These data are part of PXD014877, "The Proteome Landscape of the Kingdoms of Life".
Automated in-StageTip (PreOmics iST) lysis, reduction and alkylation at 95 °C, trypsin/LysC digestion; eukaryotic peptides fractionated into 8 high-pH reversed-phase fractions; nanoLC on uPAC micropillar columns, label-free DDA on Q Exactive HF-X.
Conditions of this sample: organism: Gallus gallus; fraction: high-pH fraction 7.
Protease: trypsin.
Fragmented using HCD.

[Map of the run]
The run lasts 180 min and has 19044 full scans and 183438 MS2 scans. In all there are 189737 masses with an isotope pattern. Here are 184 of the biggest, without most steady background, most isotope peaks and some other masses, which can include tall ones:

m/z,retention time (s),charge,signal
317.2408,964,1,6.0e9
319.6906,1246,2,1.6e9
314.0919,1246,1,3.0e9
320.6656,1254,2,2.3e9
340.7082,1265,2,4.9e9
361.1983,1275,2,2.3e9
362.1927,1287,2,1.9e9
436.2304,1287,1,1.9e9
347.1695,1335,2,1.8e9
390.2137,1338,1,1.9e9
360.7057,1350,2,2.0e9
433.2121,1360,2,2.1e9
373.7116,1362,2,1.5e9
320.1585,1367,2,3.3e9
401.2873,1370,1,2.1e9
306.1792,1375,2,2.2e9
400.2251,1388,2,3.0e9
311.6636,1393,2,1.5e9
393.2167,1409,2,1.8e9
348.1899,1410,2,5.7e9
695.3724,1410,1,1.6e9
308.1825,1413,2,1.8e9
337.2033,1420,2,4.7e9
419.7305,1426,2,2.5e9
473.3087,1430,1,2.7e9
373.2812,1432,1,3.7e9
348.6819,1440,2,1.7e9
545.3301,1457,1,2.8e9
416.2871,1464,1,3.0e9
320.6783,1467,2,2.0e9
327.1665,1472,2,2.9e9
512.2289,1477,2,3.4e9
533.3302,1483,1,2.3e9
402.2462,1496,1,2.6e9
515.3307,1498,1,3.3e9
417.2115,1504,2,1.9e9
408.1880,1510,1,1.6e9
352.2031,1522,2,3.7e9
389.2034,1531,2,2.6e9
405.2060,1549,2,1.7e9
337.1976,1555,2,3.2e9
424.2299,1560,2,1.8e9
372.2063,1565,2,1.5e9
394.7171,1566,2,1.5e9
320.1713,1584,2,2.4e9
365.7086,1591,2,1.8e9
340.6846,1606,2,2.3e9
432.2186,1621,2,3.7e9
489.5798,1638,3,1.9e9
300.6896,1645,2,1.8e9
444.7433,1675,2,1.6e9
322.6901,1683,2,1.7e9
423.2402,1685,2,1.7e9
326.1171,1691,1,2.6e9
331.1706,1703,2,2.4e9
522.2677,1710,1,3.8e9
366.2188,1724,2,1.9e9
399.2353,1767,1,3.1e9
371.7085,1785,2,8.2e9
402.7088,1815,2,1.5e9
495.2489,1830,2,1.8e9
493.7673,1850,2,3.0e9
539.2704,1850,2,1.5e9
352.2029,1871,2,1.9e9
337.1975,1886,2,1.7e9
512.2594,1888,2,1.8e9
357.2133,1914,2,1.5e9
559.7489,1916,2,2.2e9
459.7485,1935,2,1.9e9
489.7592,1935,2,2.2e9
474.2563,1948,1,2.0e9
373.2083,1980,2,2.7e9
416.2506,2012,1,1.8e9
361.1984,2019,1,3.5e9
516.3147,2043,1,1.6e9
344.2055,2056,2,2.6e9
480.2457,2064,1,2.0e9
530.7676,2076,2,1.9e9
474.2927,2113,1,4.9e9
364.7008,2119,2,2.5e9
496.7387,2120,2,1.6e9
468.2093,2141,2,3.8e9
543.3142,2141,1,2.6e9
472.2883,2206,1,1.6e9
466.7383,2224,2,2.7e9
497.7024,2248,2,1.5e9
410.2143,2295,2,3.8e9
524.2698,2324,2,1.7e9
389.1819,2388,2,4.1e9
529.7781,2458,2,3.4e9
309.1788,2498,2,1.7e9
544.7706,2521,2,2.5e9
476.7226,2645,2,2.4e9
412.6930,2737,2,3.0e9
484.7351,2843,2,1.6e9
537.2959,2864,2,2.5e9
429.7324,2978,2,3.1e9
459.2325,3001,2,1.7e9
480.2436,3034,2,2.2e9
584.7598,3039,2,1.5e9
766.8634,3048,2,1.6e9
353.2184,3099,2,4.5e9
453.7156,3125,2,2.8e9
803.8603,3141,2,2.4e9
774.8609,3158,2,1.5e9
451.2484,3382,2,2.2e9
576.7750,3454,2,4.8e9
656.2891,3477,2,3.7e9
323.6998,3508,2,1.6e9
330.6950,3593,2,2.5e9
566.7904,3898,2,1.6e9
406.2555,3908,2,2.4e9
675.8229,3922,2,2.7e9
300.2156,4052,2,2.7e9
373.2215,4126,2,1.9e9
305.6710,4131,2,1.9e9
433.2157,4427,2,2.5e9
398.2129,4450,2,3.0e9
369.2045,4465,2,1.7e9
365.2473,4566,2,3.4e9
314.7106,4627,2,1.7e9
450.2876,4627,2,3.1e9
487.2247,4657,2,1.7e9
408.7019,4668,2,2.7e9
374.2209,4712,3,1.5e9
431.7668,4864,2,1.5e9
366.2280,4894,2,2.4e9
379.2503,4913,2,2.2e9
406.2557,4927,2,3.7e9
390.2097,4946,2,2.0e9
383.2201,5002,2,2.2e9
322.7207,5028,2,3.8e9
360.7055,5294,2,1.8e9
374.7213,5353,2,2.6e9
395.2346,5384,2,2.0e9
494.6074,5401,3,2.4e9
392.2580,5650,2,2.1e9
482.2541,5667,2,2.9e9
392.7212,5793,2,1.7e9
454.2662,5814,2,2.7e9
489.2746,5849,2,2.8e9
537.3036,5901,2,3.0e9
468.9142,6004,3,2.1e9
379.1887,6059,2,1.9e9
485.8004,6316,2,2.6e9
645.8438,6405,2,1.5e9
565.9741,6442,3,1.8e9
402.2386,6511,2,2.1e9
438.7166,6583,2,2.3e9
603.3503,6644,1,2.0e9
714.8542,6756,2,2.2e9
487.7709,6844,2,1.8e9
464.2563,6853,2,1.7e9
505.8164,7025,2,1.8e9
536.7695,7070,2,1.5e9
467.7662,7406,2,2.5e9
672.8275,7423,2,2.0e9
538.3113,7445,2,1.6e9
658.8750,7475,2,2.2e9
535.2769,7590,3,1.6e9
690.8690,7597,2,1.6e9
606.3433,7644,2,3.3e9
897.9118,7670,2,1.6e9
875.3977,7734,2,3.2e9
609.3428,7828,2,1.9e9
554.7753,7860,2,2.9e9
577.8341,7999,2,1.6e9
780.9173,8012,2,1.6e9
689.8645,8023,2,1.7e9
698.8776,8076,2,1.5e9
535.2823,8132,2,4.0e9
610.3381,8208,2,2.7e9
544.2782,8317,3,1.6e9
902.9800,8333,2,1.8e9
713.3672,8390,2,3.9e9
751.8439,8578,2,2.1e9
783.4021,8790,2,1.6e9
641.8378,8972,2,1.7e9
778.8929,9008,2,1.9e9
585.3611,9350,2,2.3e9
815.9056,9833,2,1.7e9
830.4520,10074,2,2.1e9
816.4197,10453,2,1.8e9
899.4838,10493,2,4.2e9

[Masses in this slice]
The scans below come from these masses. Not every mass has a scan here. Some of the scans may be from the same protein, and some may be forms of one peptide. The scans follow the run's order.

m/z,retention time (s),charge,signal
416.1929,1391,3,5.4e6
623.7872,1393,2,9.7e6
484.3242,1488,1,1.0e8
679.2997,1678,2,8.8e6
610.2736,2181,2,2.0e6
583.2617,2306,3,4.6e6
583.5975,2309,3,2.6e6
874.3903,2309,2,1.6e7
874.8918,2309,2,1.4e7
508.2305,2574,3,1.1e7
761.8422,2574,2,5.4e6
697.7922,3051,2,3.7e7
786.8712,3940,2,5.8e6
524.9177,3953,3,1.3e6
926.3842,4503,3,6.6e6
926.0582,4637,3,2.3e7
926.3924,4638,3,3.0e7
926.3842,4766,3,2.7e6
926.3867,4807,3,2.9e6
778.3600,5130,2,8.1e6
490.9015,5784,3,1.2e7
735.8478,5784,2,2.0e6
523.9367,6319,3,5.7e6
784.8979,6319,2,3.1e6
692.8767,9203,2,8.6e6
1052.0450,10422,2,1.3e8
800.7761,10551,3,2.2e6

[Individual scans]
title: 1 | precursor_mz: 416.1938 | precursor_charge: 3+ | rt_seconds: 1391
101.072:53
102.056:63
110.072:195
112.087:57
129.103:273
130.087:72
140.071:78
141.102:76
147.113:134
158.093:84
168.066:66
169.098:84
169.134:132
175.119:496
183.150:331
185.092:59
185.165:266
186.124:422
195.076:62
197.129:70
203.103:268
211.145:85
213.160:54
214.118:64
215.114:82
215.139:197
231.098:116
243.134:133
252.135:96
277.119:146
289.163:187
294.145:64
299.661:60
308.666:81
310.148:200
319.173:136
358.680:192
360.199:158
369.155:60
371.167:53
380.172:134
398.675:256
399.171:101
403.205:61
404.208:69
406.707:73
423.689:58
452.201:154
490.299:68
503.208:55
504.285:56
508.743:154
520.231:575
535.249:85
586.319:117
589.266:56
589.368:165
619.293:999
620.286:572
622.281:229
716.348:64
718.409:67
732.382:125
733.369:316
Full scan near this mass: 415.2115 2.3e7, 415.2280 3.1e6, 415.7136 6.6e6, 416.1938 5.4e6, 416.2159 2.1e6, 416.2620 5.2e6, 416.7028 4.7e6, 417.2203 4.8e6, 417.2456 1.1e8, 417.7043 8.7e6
Candidate: TELGSHSTDSGR, very high
Fragment annotation:
imm(E): 102.056
imm(H): 110.072
imm(R-17): 112.087
y1-17: 158.093
y1: 175.119
a2: 203.103
y2-17: 215.114
b2: 231.098
y3: 319.173
int GSHS: 369.155
y7-18^2+: 371.167
y7^2+: 380.172
y8^2+: 423.689
y9^2+: 452.201
y10^2+: 508.743
y5: 535.249
y6: 622.281

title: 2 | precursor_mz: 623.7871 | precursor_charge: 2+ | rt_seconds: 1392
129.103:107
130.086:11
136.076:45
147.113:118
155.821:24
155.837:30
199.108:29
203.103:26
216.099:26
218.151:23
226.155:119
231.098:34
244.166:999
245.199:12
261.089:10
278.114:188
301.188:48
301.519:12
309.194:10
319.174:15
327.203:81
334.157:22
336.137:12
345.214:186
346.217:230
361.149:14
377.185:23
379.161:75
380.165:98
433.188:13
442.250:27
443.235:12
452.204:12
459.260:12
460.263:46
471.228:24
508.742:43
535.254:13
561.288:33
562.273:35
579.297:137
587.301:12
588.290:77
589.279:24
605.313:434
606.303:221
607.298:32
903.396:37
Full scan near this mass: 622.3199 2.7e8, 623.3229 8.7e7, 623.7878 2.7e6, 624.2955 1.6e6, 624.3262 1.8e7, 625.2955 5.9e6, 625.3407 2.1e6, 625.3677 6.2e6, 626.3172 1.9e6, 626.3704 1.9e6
Same neutral mass as scan 1, in a different charge state and at about the same time. Shared peaks include scan 1's b2, y3, y5, y9^2+ and y10^2+.
Candidate: TELGSHSTDSGR, high
Fragment annotation:
a2: 203.103
b2: 231.098
y3: 319.174
y9^2+: 452.204
y10^2+: 508.742
y5: 535.254
y9: 903.396

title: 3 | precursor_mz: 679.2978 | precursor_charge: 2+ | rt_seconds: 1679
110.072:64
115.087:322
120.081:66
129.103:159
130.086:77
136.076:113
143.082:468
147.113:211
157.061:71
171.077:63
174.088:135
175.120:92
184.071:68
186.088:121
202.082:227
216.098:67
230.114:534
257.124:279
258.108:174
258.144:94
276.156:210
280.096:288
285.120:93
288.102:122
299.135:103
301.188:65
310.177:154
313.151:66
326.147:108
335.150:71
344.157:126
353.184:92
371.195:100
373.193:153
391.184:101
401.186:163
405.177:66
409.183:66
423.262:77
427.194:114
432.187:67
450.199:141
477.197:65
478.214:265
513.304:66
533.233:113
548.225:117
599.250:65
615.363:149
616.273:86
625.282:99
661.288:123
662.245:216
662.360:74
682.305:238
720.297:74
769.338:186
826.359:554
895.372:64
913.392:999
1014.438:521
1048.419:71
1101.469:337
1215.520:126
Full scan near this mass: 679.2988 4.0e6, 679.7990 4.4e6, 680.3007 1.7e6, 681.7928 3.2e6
Candidate: AANSTSGSGFSDEK, very high
Fragment annotation:
a2: 115.087
imm(F): 120.081
y1-18: 129.103
y1-17: 130.086
b2: 143.082
y1: 147.113
int NS-28: 174.088
int NS-18: 184.071
int AN: 186.088
int NS: 202.082
b3: 257.124
y2-18: 258.144
y2: 276.156
b4-18: 326.147
b4: 344.157
y3: 391.184
b5-18: 427.194
y4: 478.214
y12-18^2+: 599.250
y5: 625.282
y6: 682.305
y7: 769.338
y8: 826.359
y9-18: 895.372
y9: 913.392
y10: 1014.438
y11: 1101.469
y12: 1215.520

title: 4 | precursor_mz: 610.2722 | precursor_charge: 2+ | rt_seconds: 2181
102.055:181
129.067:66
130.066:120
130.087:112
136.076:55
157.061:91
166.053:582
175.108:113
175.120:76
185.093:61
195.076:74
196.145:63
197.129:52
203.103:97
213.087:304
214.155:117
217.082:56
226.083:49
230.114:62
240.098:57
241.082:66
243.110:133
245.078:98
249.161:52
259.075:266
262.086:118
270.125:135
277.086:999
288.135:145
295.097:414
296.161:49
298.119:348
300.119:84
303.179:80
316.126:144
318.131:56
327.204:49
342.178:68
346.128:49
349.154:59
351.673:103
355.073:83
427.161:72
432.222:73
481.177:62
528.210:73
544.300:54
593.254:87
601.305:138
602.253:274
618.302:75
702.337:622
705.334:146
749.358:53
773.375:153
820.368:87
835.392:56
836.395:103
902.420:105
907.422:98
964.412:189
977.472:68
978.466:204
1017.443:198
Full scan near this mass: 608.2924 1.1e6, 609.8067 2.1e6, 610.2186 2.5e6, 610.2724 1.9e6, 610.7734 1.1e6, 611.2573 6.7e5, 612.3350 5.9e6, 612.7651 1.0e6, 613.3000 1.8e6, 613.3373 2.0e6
Candidate: TTDEAPC[+57.0215]VNGR, very high
Fragment annotation:
imm(E): 102.055
a2: 175.108
y1: 175.120
b2-18: 185.093
b2: 203.103
b3-18: 300.119
b3: 318.131
y6^2+: 351.673
y6: 702.337
y7: 773.375
y8: 902.420
y9: 1017.443

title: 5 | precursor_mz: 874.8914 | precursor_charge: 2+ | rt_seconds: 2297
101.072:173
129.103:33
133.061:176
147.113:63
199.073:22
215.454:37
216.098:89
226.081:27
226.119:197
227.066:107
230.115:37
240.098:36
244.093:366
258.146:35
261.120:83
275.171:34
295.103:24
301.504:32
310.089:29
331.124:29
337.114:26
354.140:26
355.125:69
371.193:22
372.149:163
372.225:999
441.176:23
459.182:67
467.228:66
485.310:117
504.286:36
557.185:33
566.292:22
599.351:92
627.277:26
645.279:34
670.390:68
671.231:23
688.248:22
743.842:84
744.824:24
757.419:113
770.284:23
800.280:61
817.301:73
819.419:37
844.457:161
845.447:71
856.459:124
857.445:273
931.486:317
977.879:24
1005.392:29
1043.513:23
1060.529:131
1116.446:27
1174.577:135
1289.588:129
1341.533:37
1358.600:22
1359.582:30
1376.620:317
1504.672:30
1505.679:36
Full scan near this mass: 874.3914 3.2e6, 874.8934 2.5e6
Candidate: DQQSDNESSSANLPQK isolated at M+1, very high
Fragment annotation:
imm(Q): 101.072
y1-18: 129.103
y1: 147.113
a2: 216.098
b2-18: 226.081
int PQ: 226.119
b2-17: 227.066
b2: 244.093
y2-17: 258.146
y2: 275.171
int QSD: 331.124
b3-18: 354.140
b3-17: 355.125
b3: 372.149
y3: 372.225
b4-18: 441.176
b4: 459.182
y4: 485.310
b5-17: 557.185
y5: 599.351
y6: 670.390
b6-17: 671.231
b6: 688.248
y14-18^2+: 743.842
y7: 757.419
b7-17: 800.280
b7: 817.301
y8: 844.457
y9: 931.486
y10-17: 1043.513
y10: 1060.529
y11: 1174.577
y12: 1289.588
y13-18: 1358.600
y13-17: 1359.582
y13: 1376.620
y14: 1504.672
y14 isotope: 1505.679

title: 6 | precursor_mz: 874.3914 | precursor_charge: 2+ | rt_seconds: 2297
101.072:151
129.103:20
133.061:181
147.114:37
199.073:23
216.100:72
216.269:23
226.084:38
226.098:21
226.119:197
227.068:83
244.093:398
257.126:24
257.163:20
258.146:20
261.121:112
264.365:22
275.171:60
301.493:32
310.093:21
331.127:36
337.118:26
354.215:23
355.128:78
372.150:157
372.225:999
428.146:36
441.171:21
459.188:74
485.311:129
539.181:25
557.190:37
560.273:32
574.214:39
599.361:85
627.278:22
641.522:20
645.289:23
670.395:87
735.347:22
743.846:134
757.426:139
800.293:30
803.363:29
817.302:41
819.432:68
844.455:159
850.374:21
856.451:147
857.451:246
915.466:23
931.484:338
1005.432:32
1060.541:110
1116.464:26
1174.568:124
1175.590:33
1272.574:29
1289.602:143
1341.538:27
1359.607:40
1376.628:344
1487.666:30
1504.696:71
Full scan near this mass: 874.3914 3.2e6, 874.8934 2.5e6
Candidate: DQQSDNESSSANLPQK, very high
Fragment annotation:
imm(Q): 101.072
y1-18: 129.103
y1: 147.114
a2: 216.100
b2-18: 226.084
int PQ: 226.119
b2-17: 227.068
b2: 244.093
int QQ: 257.126
y2-18: 257.163
y2-17: 258.146
y2: 275.171
int QSD: 331.127
y3-18: 354.215
b3-17: 355.128
b3: 372.150
y3: 372.225
b4-18: 441.171
b4: 459.188
y4: 485.311
b5-17: 557.190
b5: 574.214
y5: 599.361
y6: 670.395
y14-18^2+: 743.846
y7: 757.426
b7: 817.302
y8: 844.455
y9: 931.484
y10: 1060.541
y11: 1174.568
y12-17: 1272.574
y12: 1289.602
y13-17: 1359.607
y13: 1376.628
y14-17: 1487.666
y14: 1504.696

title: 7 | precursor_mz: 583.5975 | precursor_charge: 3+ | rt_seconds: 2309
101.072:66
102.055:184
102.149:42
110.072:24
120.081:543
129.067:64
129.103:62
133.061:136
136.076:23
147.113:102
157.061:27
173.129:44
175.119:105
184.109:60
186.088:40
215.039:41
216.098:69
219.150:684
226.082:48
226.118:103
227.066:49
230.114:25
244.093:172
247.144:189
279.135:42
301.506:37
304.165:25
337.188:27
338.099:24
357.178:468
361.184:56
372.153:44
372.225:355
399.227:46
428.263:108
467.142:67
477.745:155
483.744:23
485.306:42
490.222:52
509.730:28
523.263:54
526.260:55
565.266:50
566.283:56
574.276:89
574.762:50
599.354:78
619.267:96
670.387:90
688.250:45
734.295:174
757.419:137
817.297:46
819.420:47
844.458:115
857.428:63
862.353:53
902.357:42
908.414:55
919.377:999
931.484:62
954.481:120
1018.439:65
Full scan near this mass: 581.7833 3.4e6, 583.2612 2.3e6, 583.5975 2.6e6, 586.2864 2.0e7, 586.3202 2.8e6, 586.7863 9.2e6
Candidate: DQQSDNESSSANLPQK isolated at M+1, very high
Fragment annotation:
imm(Q): 101.072
imm(E): 102.055
y1-18: 129.103
y1: 147.113
a2: 216.098
b2-18: 226.082
b2-17: 227.066
b2: 244.093
b3: 372.153
y3: 372.225
y4: 485.306
y5: 599.354
y6: 670.387
b6: 688.250
y7: 757.419
b7: 817.297
y8: 844.458
y9: 931.484

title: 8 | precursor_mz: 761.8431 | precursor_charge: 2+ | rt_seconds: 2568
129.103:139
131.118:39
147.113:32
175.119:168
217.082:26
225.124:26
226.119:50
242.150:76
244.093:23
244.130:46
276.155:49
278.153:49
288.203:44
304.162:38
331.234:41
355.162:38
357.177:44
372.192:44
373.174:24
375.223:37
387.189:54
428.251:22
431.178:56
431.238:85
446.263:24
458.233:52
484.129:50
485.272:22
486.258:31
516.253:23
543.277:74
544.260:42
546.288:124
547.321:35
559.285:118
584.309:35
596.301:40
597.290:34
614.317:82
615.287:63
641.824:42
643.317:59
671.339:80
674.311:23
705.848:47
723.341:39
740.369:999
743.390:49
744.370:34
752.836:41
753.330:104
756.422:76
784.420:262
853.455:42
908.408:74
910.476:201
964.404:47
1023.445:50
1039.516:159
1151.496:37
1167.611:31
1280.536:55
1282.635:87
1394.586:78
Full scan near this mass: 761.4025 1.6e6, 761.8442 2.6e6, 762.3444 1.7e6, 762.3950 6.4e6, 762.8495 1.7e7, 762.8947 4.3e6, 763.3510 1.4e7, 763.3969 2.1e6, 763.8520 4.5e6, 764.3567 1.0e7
Candidate: KNEQDSFDTPADR, very high
Fragment annotation:
y1: 175.119
b2-17: 226.119
b3-17: 355.162
b3: 372.192
y4: 458.233
y5: 559.285
y6: 674.311
p-18^2+: 752.836
p-17^2+: 753.330
y8: 908.408
b8: 964.404
y9: 1023.445
y10: 1151.496
y11: 1280.536
y12: 1394.586

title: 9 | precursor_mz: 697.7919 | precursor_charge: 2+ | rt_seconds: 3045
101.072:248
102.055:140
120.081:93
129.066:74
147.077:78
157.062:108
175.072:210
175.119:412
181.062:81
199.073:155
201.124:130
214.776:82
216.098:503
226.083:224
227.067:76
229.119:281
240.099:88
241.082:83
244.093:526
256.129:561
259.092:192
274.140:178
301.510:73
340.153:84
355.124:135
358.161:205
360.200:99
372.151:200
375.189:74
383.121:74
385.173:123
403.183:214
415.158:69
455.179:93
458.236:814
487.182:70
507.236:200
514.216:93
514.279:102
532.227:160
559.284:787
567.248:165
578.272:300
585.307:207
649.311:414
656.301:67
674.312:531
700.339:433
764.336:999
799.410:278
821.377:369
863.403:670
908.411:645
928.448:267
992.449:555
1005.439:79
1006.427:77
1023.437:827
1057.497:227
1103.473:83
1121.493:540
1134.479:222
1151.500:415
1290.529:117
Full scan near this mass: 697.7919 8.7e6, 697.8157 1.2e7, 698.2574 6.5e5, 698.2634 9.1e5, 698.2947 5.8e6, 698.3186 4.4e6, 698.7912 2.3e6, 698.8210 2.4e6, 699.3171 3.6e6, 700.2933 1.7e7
Compared with scan 8, the neutral mass is about 128.10 Da lighter. Shared peaks include scan 8's y1, y4, y5, y6, y8, y9 and y10. Shifted by that mass: scan 8's b3 to 244.093 (b2 here).
Candidate: NEQDSFDTPADR, very high
Fragment annotation:
imm(Q): 101.072
imm(E): 102.055
imm(F): 120.081
y1: 175.119
a2: 216.098
b2-18: 226.083
b2-17: 227.067
b2: 244.093
b3-17: 355.124
b3: 372.151
int DTPA: 385.173
y4: 458.236
b4: 487.182
y5: 559.284
y10-18^2+: 567.248
y6-18: 656.301
y6: 674.312
y7: 821.377
y8: 908.411
y9: 1023.437
y10-17: 1134.479
y10: 1151.500

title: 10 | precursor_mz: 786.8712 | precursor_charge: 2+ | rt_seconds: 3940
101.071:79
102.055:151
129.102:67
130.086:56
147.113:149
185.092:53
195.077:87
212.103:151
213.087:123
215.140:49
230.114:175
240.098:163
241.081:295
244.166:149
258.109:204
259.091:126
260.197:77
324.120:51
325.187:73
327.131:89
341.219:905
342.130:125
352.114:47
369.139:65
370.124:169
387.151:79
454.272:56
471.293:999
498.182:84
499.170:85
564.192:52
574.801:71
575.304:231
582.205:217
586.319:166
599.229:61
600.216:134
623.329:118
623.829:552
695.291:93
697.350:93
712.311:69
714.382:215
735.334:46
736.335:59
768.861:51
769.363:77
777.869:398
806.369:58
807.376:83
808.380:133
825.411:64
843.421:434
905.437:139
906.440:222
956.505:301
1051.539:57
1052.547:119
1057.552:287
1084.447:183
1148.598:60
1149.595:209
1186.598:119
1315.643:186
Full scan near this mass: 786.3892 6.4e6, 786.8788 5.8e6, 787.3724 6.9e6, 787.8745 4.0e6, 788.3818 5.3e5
Candidate: QEEETLEQDPNLK, very high
Fragment annotation:
a1: 101.071
imm(E): 102.055
y1-18: 129.102
y1-17: 130.086
y1: 147.113
int DP-28: 185.092
int PN: 212.103
int DP: 213.087
int TL: 215.140
a2: 230.114
b2-18: 240.098
b2-17: 241.081
b2: 258.109
int EE: 259.091
y2: 260.197
int PNL: 325.187
int DPN: 327.131
b3-18: 369.139
b3-17: 370.124
b3: 387.151
y4: 471.293
b4-18: 498.182
b4-17: 499.170
y5: 586.319
b5-18: 599.229
b5-17: 600.216
y6-17: 697.350
b6-18: 712.311
y6: 714.382
p-18^2+: 777.869
y7-18: 825.411
y7: 843.421
y8: 956.505
y9: 1057.552
b9-18: 1084.447
y10: 1186.598
y11: 1315.643

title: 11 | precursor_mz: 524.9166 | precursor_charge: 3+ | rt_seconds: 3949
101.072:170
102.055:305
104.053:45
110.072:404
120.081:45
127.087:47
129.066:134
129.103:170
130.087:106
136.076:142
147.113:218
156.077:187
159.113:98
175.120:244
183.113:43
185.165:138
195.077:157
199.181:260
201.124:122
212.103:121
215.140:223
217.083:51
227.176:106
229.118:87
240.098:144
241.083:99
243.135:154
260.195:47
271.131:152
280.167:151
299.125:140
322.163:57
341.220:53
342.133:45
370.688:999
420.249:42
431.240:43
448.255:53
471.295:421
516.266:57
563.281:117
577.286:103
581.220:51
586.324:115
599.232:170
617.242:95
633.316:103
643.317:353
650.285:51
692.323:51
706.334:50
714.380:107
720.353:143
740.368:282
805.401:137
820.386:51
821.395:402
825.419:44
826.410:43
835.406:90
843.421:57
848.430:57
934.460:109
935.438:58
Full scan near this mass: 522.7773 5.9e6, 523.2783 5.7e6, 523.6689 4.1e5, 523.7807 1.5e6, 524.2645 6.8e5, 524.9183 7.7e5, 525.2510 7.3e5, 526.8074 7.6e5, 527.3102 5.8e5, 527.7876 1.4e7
The same neutral mass as scan 10, in a different charge state and at about the same time. Shared peaks include scan 10's y1, y2, y4, y5, y6 and y7.
Candidate: QEEETLEQDPNLK, very high
Fragment annotation:
a1: 101.072
imm(E): 102.055
y1-18: 129.103
y1-17: 130.087
y1: 147.113
b2-18: 240.098
b2-17: 241.083
y2: 260.195
y4: 471.295
y5: 586.324
b5-18: 599.232
b5: 617.242
y6: 714.380
y7-18: 825.419
y7-17: 826.410
y7: 843.421

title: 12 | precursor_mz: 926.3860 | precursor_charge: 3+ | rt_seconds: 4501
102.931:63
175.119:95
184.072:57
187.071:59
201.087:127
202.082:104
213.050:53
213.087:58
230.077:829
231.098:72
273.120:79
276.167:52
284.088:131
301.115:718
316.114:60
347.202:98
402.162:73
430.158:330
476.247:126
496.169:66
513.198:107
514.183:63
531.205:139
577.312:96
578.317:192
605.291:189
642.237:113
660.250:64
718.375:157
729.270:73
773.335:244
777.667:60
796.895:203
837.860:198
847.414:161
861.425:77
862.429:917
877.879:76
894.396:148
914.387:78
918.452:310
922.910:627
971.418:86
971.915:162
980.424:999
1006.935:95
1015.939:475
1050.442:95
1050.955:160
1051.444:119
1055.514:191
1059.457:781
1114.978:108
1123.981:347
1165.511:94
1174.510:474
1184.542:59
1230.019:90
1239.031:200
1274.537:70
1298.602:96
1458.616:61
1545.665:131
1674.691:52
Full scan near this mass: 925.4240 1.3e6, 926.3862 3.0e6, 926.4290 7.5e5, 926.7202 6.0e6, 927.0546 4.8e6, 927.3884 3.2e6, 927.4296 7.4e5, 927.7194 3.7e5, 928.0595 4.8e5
Candidate: NDAETESAN[+0.9840]GLESC[+57.0215]NEHAEIEEATR, very high
Fragment annotation:
y1: 175.119
int DA: 187.071
int AE: 201.087
a2: 202.082
b2-17: 213.050
int ET-18: 213.087
b2: 230.077
int ET: 231.098
a3: 273.120
y2: 276.167
b3-17: 284.088
b3: 301.115
int DAE: 316.114
y3: 347.202
a4: 402.162
b4: 430.158
y4: 476.247
b5-18: 513.198
b5-17: 514.183
b5: 531.205
y5: 605.291
b6-18: 642.237
b6: 660.250
y6: 718.375
b7-18: 729.270
y13^2+: 773.335
y14^2+: 837.860
y7: 847.414
y15^2+: 894.396
y16-17^2+: 914.387
y8: 918.452
y16^2+: 922.910
y17-18^2+: 971.418
y17-17^2+: 971.915
y17^2+: 980.424
y18-18^2+: 1006.935
y18^2+: 1015.939
y19-18^2+: 1050.442
y19-17^2+: 1050.955
y9: 1055.514
y19^2+: 1059.457
y20-18^2+: 1114.978
y20^2+: 1123.981
y21-18^2+: 1165.511
y21^2+: 1174.510
y10: 1184.542
y22-18^2+: 1230.019
y22^2+: 1239.031
y23^2+: 1274.537
y11: 1298.602
y12: 1458.616
y13: 1545.665
y14: 1674.691

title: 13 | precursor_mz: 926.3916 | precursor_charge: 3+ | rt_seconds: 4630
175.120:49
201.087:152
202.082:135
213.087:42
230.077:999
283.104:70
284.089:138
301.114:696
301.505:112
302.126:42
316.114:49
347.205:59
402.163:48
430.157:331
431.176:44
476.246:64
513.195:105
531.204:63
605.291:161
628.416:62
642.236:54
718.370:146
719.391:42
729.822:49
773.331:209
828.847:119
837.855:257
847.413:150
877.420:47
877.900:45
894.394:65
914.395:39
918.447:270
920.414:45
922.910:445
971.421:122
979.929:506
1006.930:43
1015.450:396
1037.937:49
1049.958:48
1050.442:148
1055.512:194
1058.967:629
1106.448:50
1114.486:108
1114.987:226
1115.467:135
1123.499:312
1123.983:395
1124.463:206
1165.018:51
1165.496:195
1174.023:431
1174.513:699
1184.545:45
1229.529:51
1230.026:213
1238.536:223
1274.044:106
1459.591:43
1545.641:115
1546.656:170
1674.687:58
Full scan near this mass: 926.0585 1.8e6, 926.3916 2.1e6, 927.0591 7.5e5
Candidate: NDAETESANGLESC[+57.0215]NEHAEIEEATR isolated at M+1, very high
Fragment annotation:
y1: 175.120
int AE: 201.087
a2: 202.082
b2: 230.077
b3-18: 283.104
b3-17: 284.089
b3: 301.114
int DAE: 316.114
y3: 347.205
a4: 402.163
b4: 430.157
int AETE: 431.176
y4: 476.246
b5-18: 513.195
b5: 531.204
y5: 605.291
b6-18: 642.236
y6: 718.370
y12^2+: 729.822
y13^2+: 773.331
y14-18^2+: 828.847
y14^2+: 837.855
y7: 847.413
y15^2+: 894.394
y16-17^2+: 914.395
y8: 918.447
y16^2+: 922.910
y17-17^2+: 971.421
y17^2+: 979.929
y18-17^2+: 1006.930
y18^2+: 1015.450
y19-18^2+: 1049.958
y19-17^2+: 1050.442
y9: 1055.512
y19^2+: 1058.967
y20-18^2+: 1114.486
y20-17^2+: 1114.987
y20^2+: 1123.499
y21-18^2+: 1165.018
y21-17^2+: 1165.496
y21^2+: 1174.023
y10: 1184.545
y22-18^2+: 1229.529
y22-17^2+: 1230.026
y22^2+: 1238.536
y23^2+: 1274.044
y13: 1545.641
y13 isotope: 1546.656
y14: 1674.687

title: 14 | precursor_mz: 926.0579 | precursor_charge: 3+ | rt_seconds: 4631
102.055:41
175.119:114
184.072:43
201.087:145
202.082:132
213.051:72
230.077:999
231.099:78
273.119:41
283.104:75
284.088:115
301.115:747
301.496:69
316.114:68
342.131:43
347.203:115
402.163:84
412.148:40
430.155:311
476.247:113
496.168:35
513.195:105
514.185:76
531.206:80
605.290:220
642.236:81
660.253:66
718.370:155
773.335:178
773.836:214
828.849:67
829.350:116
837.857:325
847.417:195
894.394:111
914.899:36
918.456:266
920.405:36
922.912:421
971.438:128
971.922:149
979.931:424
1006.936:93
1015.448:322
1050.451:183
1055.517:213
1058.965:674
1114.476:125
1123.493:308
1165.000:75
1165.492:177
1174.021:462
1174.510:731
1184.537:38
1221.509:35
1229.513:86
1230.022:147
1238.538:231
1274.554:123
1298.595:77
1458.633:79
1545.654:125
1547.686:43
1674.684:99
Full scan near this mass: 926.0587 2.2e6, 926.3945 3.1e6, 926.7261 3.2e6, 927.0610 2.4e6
Compared with scan 12, this peptide measures about 0.98 Da lighter. Recurring here: that scan's y11, y12, y13, y13^2+, y14, y14^2+, y15^2+ and y16^2+. Shifted by that mass, divided by the ion's charge: that scan's y17^2+ to 979.931, y18^2+ to 1015.448, y19^2+ to 1058.965, y20^2+ to 1123.493, y21^2+ to 1174.021.
Candidate: NDAETESANGLESC[+57.0215]NEHAEIEEATR, very high
Fragment annotation:
imm(E): 102.055
y1: 175.119
int AE: 201.087
a2: 202.082
b2-17: 213.051
b2: 230.077
int ET: 231.099
a3: 273.119
b3-18: 283.104
b3-17: 284.088
b3: 301.115
int DAE: 316.114
y3: 347.203
a4: 402.163
b4-18: 412.148
b4: 430.155
y4: 476.247
b5-18: 513.195
b5-17: 514.185
b5: 531.206
y5: 605.290
b6-18: 642.236
b6: 660.253
y6: 718.370
y13^2+: 773.335
y13^2+ isotope: 773.836
y14-18^2+: 828.849
y14-17^2+: 829.350
y14^2+: 837.857
y7: 847.417
y15^2+: 894.394
y8: 918.456
y16^2+: 922.912
y17^2+: 979.931
y18-17^2+: 1006.936
y18^2+: 1015.448
y19-17^2+: 1050.451
y9: 1055.517
y19^2+: 1058.965
y20-18^2+: 1114.476
y20^2+: 1123.493
y21-18^2+: 1165.000
y21-17^2+: 1165.492
y21^2+: 1174.021
y22-18^2+: 1229.513
y22-17^2+: 1230.022
y22^2+: 1238.538
y11: 1298.595
y12: 1458.633
y13: 1545.654
y14: 1674.684

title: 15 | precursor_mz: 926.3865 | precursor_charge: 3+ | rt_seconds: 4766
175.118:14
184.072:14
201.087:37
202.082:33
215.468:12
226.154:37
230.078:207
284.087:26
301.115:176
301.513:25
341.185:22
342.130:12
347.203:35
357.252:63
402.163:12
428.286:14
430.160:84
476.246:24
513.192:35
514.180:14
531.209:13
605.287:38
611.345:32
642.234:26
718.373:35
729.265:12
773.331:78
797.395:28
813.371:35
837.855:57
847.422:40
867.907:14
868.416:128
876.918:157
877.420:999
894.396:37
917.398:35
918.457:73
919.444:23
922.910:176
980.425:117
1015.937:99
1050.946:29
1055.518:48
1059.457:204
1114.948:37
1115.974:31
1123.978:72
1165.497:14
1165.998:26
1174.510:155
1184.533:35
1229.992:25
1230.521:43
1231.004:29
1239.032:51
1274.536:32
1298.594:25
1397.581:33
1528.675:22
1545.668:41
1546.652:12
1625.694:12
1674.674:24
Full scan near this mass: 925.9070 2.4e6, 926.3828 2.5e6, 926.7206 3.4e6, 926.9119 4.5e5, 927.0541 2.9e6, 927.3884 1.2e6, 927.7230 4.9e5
The same precursor as scan 12, but 4 min later. Shared peaks include scan 12's y16^2+, y17^2+, y18^2+, y19^2+, y20^2+, y21^2+, y22^2+ and y23^2+.
Candidate: NDAETESAN[+0.9840]GLESC[+57.0215]NEHAEIEEATR, very high
Fragment annotation:
y1: 175.118
int AE: 201.087
a2: 202.082
b2: 230.078
b3-17: 284.087
b3: 301.115
y3: 347.203
a4: 402.163
b4: 430.160
y4: 476.246
b5-18: 513.192
b5-17: 514.180
b5: 531.209
y5: 605.287
b6-18: 642.234
y6: 718.373
b7-18: 729.265
y13^2+: 773.331
y14^2+: 837.855
y7: 847.422
y15^2+: 894.396
y8: 918.457
y16^2+: 922.910
y17^2+: 980.425
y18^2+: 1015.937
y19-17^2+: 1050.946
y9: 1055.518
y19^2+: 1059.457
y20^2+: 1123.978
y21-18^2+: 1165.497
y21-17^2+: 1165.998
y21^2+: 1174.510
y10: 1184.533
y22-17^2+: 1230.521
y22^2+: 1239.032
y23^2+: 1274.536
y11: 1298.594
y13: 1545.668
y14: 1674.674

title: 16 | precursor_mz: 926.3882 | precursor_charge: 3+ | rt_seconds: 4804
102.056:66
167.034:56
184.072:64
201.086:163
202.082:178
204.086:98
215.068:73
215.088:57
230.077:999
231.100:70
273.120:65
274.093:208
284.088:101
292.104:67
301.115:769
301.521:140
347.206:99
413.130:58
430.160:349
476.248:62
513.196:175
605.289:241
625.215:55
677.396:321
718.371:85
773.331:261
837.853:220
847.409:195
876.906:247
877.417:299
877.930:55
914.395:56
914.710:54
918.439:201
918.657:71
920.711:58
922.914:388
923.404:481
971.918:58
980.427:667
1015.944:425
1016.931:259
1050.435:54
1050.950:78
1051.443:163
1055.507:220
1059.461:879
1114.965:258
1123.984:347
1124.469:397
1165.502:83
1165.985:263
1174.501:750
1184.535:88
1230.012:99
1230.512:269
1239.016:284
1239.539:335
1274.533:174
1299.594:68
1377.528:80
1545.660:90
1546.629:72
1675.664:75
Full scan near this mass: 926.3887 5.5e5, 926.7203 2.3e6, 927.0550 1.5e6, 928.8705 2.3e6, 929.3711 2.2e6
The same precursor as scan 15. The peaks in common include scan 15's y16^2+, y17^2+, y18^2+, y19^2+, y20^2+, y21^2+, y22^2+ and y23^2+.
Candidate: NDAETESAN[+0.9840]GLESC[+57.0215]NEHAEIEEATR, very high
Fragment annotation:
imm(E): 102.056
int AE: 201.086
a2: 202.082
b2: 230.077
a3: 273.120
b3-17: 284.088
b3: 301.115
y3: 347.206
b4-17: 413.130
b4: 430.160
y4: 476.248
b5-18: 513.196
y5: 605.289
y6: 718.371
y13^2+: 773.331
y14^2+: 837.853
y7: 847.409
y16-17^2+: 914.395
y8: 918.439
p-17^3+: 920.711
y16^2+: 922.914
y17-17^2+: 971.918
y17^2+: 980.427
y18^2+: 1015.944
y19-18^2+: 1050.435
y19-17^2+: 1050.950
y19-17^2+ isotope: 1051.443
y9: 1055.507
y19^2+: 1059.461
y20-18^2+: 1114.965
y20^2+: 1123.984
y21-18^2+: 1165.502
y21-17^2+: 1165.985
y21^2+: 1174.501
y10: 1184.535
y22-18^2+: 1230.012
y22-17^2+: 1230.512
y22^2+: 1239.016
y23^2+: 1274.533
y13: 1545.660

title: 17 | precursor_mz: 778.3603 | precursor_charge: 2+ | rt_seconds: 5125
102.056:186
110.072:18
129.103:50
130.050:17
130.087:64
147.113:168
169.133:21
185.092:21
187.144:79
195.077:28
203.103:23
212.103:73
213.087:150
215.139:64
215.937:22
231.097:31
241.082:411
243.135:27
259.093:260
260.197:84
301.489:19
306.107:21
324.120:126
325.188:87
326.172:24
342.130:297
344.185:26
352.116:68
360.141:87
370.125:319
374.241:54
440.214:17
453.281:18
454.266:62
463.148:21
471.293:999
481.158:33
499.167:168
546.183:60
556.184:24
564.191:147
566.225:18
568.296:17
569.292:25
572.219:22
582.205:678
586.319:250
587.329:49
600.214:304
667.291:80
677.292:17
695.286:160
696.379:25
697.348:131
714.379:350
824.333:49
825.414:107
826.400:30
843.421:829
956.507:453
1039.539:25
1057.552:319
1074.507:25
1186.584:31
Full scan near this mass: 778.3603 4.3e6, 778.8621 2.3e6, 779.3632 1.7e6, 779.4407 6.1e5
Relative to scan 10, this peptide measures about 17.02 Da lighter. Recurring here: scan 10's y2, y4, y5, y6, y7, y8, y9 and y10. Moved by the same mass: that scan's b2 to 241.082, b3 to 370.125.
Candidate: [-17.0265]-QEEETLEQDPNLK, very high
Fragment annotation:
imm(E): 102.056
y1-18: 129.103
y1-17: 130.087
y1: 147.113
int TL-28: 187.144
int ET-28: 203.103
int PN: 212.103
a2: 213.087
int TL: 215.139
int ET: 231.097
b2: 241.082
int LE: 243.135
int EE: 259.093
y2: 260.197
int PNL: 325.188
int ETL-18: 326.172
a3: 342.130
int ETL: 344.185
b3-18: 352.116
int EET: 360.141
b3: 370.125
y3: 374.241
int DPNL: 440.214
y4-18: 453.281
y4-17: 454.266
y4: 471.293
b4-18: 481.158
b4: 499.167
y5-17: 569.292
a5: 572.219
b5-18: 582.205
y5: 586.319
b5: 600.214
b6-18: 695.286
y6-17: 697.348
y6: 714.379
b7-18: 824.333
y7-18: 825.414
y7-17: 826.400
y7: 843.421
y8: 956.507
y9-18: 1039.539
y9: 1057.552
y10: 1186.584

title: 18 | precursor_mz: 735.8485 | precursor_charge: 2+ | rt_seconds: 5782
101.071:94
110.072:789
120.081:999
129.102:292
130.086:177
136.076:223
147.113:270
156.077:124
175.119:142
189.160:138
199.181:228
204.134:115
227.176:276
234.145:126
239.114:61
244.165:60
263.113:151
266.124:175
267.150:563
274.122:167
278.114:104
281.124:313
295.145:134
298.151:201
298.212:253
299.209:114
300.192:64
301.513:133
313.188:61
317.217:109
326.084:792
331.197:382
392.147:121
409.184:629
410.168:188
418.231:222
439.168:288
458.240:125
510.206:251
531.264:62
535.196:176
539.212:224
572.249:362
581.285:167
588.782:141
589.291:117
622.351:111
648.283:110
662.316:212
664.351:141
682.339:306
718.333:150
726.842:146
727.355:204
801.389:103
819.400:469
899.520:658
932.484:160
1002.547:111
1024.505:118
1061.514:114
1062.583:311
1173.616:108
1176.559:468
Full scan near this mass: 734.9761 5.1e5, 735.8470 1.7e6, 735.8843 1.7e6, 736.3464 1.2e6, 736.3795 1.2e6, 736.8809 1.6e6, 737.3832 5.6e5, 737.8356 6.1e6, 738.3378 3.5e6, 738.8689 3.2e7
Candidate: FFDEIHTYSPSK, very high
Fragment annotation:
imm(H): 110.072
imm(F): 120.081
y1-18: 129.102
y1-17: 130.086
imm(Y): 136.076
y1: 147.113
y2: 234.145
int HT: 239.114
a2: 267.150
b2: 295.145
y3-18: 313.188
y3: 331.197
int FDE: 392.147
b3: 410.168
y4: 418.231
y8-17^2+: 458.240
y9^2+: 531.264
b4: 539.212
y5: 581.285
y10^2+: 588.782
y11^2+: 662.316
y6: 682.339
p-18^2+: 726.842
y7-18: 801.389
y7: 819.400
y8: 932.484
y9: 1061.514
y10: 1176.559

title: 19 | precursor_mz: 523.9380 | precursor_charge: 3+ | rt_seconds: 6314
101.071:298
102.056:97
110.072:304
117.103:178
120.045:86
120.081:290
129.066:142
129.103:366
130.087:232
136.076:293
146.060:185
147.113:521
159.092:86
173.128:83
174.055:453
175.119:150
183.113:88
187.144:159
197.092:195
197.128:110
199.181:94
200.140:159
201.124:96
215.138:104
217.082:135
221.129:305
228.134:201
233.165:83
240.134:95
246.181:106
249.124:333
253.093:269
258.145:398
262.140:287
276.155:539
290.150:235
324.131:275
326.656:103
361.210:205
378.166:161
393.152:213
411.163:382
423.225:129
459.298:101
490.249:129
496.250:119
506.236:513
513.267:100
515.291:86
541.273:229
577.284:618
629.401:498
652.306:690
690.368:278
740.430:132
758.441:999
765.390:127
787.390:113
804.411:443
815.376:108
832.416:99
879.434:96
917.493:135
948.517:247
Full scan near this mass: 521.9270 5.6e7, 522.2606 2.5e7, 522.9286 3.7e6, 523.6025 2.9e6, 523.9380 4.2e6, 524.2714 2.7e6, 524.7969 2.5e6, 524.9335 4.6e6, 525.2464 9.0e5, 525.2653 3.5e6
Candidate: DHASIQINISEVDK isolated at M+1, very high
Fragment annotation:
imm(Q): 101.071
imm(E): 102.056
imm(H): 110.072
y1-18: 129.103
y1-17: 130.087
y1: 147.113
b2: 253.093
y2: 262.140
b3: 324.131
b6^2+: 326.656
y3: 361.210
b4-18: 393.152
b4: 411.163
y4: 490.249
b5-18: 506.236
y5: 577.284
b6: 652.306
y6: 690.368
b7: 765.390
y7-17: 787.390
y7: 804.411
b8: 879.434
y8: 917.493

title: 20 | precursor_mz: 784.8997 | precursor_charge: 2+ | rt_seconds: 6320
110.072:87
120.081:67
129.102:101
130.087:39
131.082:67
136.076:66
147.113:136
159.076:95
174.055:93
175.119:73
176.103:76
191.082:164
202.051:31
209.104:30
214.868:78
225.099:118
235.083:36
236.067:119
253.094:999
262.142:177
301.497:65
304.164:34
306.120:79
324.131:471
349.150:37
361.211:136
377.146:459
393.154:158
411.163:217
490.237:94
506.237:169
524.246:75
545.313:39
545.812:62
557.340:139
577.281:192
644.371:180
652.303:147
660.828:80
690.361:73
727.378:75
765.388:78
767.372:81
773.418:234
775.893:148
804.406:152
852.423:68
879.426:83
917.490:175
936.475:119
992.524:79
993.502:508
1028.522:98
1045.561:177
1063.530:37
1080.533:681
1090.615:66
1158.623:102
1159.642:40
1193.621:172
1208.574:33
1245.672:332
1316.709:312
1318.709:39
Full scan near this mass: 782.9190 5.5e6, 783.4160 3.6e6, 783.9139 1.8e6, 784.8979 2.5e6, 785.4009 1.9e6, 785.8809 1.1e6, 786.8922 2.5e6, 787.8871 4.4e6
Candidate: DHASIQINISEVDK, very high
Fragment annotation:
imm(H): 110.072
y1-18: 129.102
y1-17: 130.087
int AS-28: 131.082
y1: 147.113
int AS: 159.076
int HA: 209.104
a2: 225.099
b2-18: 235.083
b2: 253.094
y2: 262.142
b3-18: 306.120
b3: 324.131
y3: 361.211
b4-18: 393.154
b4: 411.163
b5-18: 506.237
b5: 524.246
y5: 577.281
b6: 652.303
y6: 690.361
y13^2+: 727.378
b7: 765.388
p-18^2+: 775.893
y7: 804.406
b8: 879.426
y8: 917.490
b9: 992.524
y9-17: 1028.522
y9: 1045.561
y10: 1158.623
b11: 1208.574
y11: 1245.672
y12: 1316.709

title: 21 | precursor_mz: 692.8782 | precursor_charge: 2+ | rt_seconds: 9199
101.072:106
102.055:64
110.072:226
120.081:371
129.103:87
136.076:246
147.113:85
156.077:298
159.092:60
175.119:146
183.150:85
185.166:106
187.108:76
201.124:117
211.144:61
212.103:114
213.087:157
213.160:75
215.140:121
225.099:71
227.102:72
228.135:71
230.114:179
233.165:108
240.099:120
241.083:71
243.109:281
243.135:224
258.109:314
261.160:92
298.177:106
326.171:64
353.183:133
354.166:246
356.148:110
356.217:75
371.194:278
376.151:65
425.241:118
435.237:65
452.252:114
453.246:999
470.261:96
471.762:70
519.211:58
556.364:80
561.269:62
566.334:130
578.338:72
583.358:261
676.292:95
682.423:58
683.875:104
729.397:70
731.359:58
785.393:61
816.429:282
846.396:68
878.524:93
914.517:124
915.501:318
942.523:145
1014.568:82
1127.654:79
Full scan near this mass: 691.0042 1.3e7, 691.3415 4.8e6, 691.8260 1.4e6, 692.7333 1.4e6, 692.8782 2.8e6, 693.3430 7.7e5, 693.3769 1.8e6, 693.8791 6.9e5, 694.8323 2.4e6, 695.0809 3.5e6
Candidate: EAGIVLQENINGK, high
Fragment annotation:
imm(Q): 101.072
a1: 102.055
y1-18: 129.103
y1: 147.113
y2-17: 187.108
a3: 230.114
b3-18: 240.099
b3: 258.109
b4-18: 353.183
b4: 371.194
b5-18: 452.252
b5: 470.261
p-18^2+: 683.875
y7-17: 785.393
y8: 915.501
y9: 1014.568
y10: 1127.654

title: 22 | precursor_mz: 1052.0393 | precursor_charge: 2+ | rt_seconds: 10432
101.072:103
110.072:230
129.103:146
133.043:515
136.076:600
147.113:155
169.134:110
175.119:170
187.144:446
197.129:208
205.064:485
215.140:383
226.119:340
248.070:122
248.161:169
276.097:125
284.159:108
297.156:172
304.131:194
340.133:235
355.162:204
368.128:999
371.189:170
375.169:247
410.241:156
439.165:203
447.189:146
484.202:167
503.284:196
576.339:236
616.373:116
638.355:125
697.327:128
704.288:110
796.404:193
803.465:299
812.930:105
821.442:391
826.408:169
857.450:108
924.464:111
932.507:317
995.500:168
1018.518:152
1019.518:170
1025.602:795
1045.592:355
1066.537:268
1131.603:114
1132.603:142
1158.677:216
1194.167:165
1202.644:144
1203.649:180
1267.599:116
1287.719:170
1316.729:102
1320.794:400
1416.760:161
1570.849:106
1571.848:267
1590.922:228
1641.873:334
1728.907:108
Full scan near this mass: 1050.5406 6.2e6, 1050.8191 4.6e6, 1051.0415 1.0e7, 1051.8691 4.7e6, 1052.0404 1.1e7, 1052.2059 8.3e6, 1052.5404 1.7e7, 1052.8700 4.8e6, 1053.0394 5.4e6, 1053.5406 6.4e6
Candidate: TLC[+57.0215]SPQEELLENINTLTK, very high
Fragment annotation:
imm(Q): 101.072
y1-18: 129.103
imm(C(cam)): 133.043
y1: 147.113
a2: 187.144
b2-18: 197.129
b2: 215.140
y2: 248.161
int PQE: 355.162
b3: 375.169
int PQEE: 484.202
y5: 576.339
y7: 803.465
y14-17^2+: 812.930
y14^2+: 821.442
y8: 932.507
y9: 1045.592
y10: 1158.677
y11: 1287.719
y12: 1416.760
y14: 1641.873
y15: 1728.907

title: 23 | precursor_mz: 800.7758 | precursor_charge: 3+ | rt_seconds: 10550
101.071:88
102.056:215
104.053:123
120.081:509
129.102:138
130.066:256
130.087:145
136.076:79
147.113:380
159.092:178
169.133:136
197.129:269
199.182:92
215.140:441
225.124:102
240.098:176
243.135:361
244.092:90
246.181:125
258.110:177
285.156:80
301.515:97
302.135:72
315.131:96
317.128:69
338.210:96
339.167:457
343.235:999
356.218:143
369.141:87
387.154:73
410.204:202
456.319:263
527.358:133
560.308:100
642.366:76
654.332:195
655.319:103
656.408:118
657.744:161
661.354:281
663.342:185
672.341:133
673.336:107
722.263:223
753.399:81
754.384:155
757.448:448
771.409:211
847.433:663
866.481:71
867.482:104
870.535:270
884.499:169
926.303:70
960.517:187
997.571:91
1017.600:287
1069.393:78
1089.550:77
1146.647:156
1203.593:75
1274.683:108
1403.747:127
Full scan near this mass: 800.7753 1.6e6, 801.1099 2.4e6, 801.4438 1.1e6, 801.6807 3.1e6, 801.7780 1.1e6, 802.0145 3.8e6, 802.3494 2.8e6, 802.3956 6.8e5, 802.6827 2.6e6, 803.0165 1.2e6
Candidate: EIIMNAVLIEQEFLTEALPVK, very high
Fragment annotation:
imm(Q): 101.071
a1: 102.056
imm(M): 104.053
imm(F): 120.081
y1-18: 129.102
y1-17: 130.087
y1: 147.113
int PV-28: 169.133
int PV: 197.129
a2: 215.140
b2-18: 225.124
int EQ-18: 240.098
b2: 243.135
y2: 246.181
int EQ: 258.110
int NAV: 285.156
int TEA: 302.135
int MNA: 317.128
b3-18: 338.210
y3: 343.235
b3: 356.218
int EQE-18: 369.141
int EQE: 387.154
y4: 456.319
y5: 527.358
b6-18: 654.332
b6-17: 655.319
b6: 672.341
b7-18: 753.399
b7-17: 754.384
y7: 757.448
b7: 771.409
b8-18: 866.481
y8: 870.535
b8: 884.499
b9: 997.571
y9: 1017.600
y10: 1146.647
y12: 1403.747

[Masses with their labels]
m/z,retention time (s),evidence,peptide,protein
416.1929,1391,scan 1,TELGSHSTDSGR,KANSL2
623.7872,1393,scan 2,TELGSHSTDSGR,KANSL2
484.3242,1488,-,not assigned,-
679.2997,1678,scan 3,AANSTSGSGFSDEK,SCAF11
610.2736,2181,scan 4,TTDEAPC[+57.0215]VNGR,FBXO42
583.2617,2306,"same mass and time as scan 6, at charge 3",DQQSDNESSSANLPQK,SCAF11
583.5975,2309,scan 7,DQQSDNESSSANLPQK isolated at M+1,SCAF11
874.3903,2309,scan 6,DQQSDNESSSANLPQK,SCAF11
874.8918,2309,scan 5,DQQSDNESSSANLPQK isolated at M+1,SCAF11
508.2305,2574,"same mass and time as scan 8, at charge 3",KNEQDSFDTPADR,SCAF11
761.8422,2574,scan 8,KNEQDSFDTPADR,SCAF11
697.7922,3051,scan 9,NEQDSFDTPADR,SCAF11
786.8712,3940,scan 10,QEEETLEQDPNLK,SCAF11
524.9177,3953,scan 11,QEEETLEQDPNLK,SCAF11
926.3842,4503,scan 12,NDAETESAN[+0.9840]GLESC[+57.0215]NEHAEIEEATR,SCAF11
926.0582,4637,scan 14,NDAETESANGLESC[+57.0215]NEHAEIEEATR,SCAF11
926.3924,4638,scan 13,NDAETESANGLESC[+57.0215]NEHAEIEEATR isolated at M+1,SCAF11
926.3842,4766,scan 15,NDAETESAN[+0.9840]GLESC[+57.0215]NEHAEIEEATR,SCAF11
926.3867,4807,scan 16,NDAETESAN[+0.9840]GLESC[+57.0215]NEHAEIEEATR,SCAF11
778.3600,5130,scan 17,[-17.0265]-QEEETLEQDPNLK,SCAF11
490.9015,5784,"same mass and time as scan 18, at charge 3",FFDEIHTYSPSK,FBXO42
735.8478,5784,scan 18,FFDEIHTYSPSK,FBXO42
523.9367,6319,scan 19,DHASIQINISEVDK isolated at M+1,RPS21
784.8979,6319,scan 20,DHASIQINISEVDK,RPS21
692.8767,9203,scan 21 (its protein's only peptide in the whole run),EAGIVLQENINGK,RBR-type E3 ubiquitin transferase (A0A3B6JGQ4) (rests on one peptide)
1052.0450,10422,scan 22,TLC[+57.0215]SPQEELLENINTLTK,SCAF11
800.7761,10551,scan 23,EIIMNAVLIEQEFLTEALPVK,RRM2

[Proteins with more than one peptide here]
- Scans 3, 5, 6, 7, 8, 9, 10, 11, 12, 13, 14, 15, 16, 17 and 22: 7 peptides of SR-related CTD associated factor 11 (SCAF11, A0A8V0YU33). These scans cover residues 442-482, 560-577, 734-747, 1080-1092 and 1133-1145 of its 1410 residues.
- Scans 4 and 18: 2 peptides of F-box protein 42 (FBXO42, A0A8V0ZDH9). These scans cover residues 266-277 and 457-467 of its 764 residues.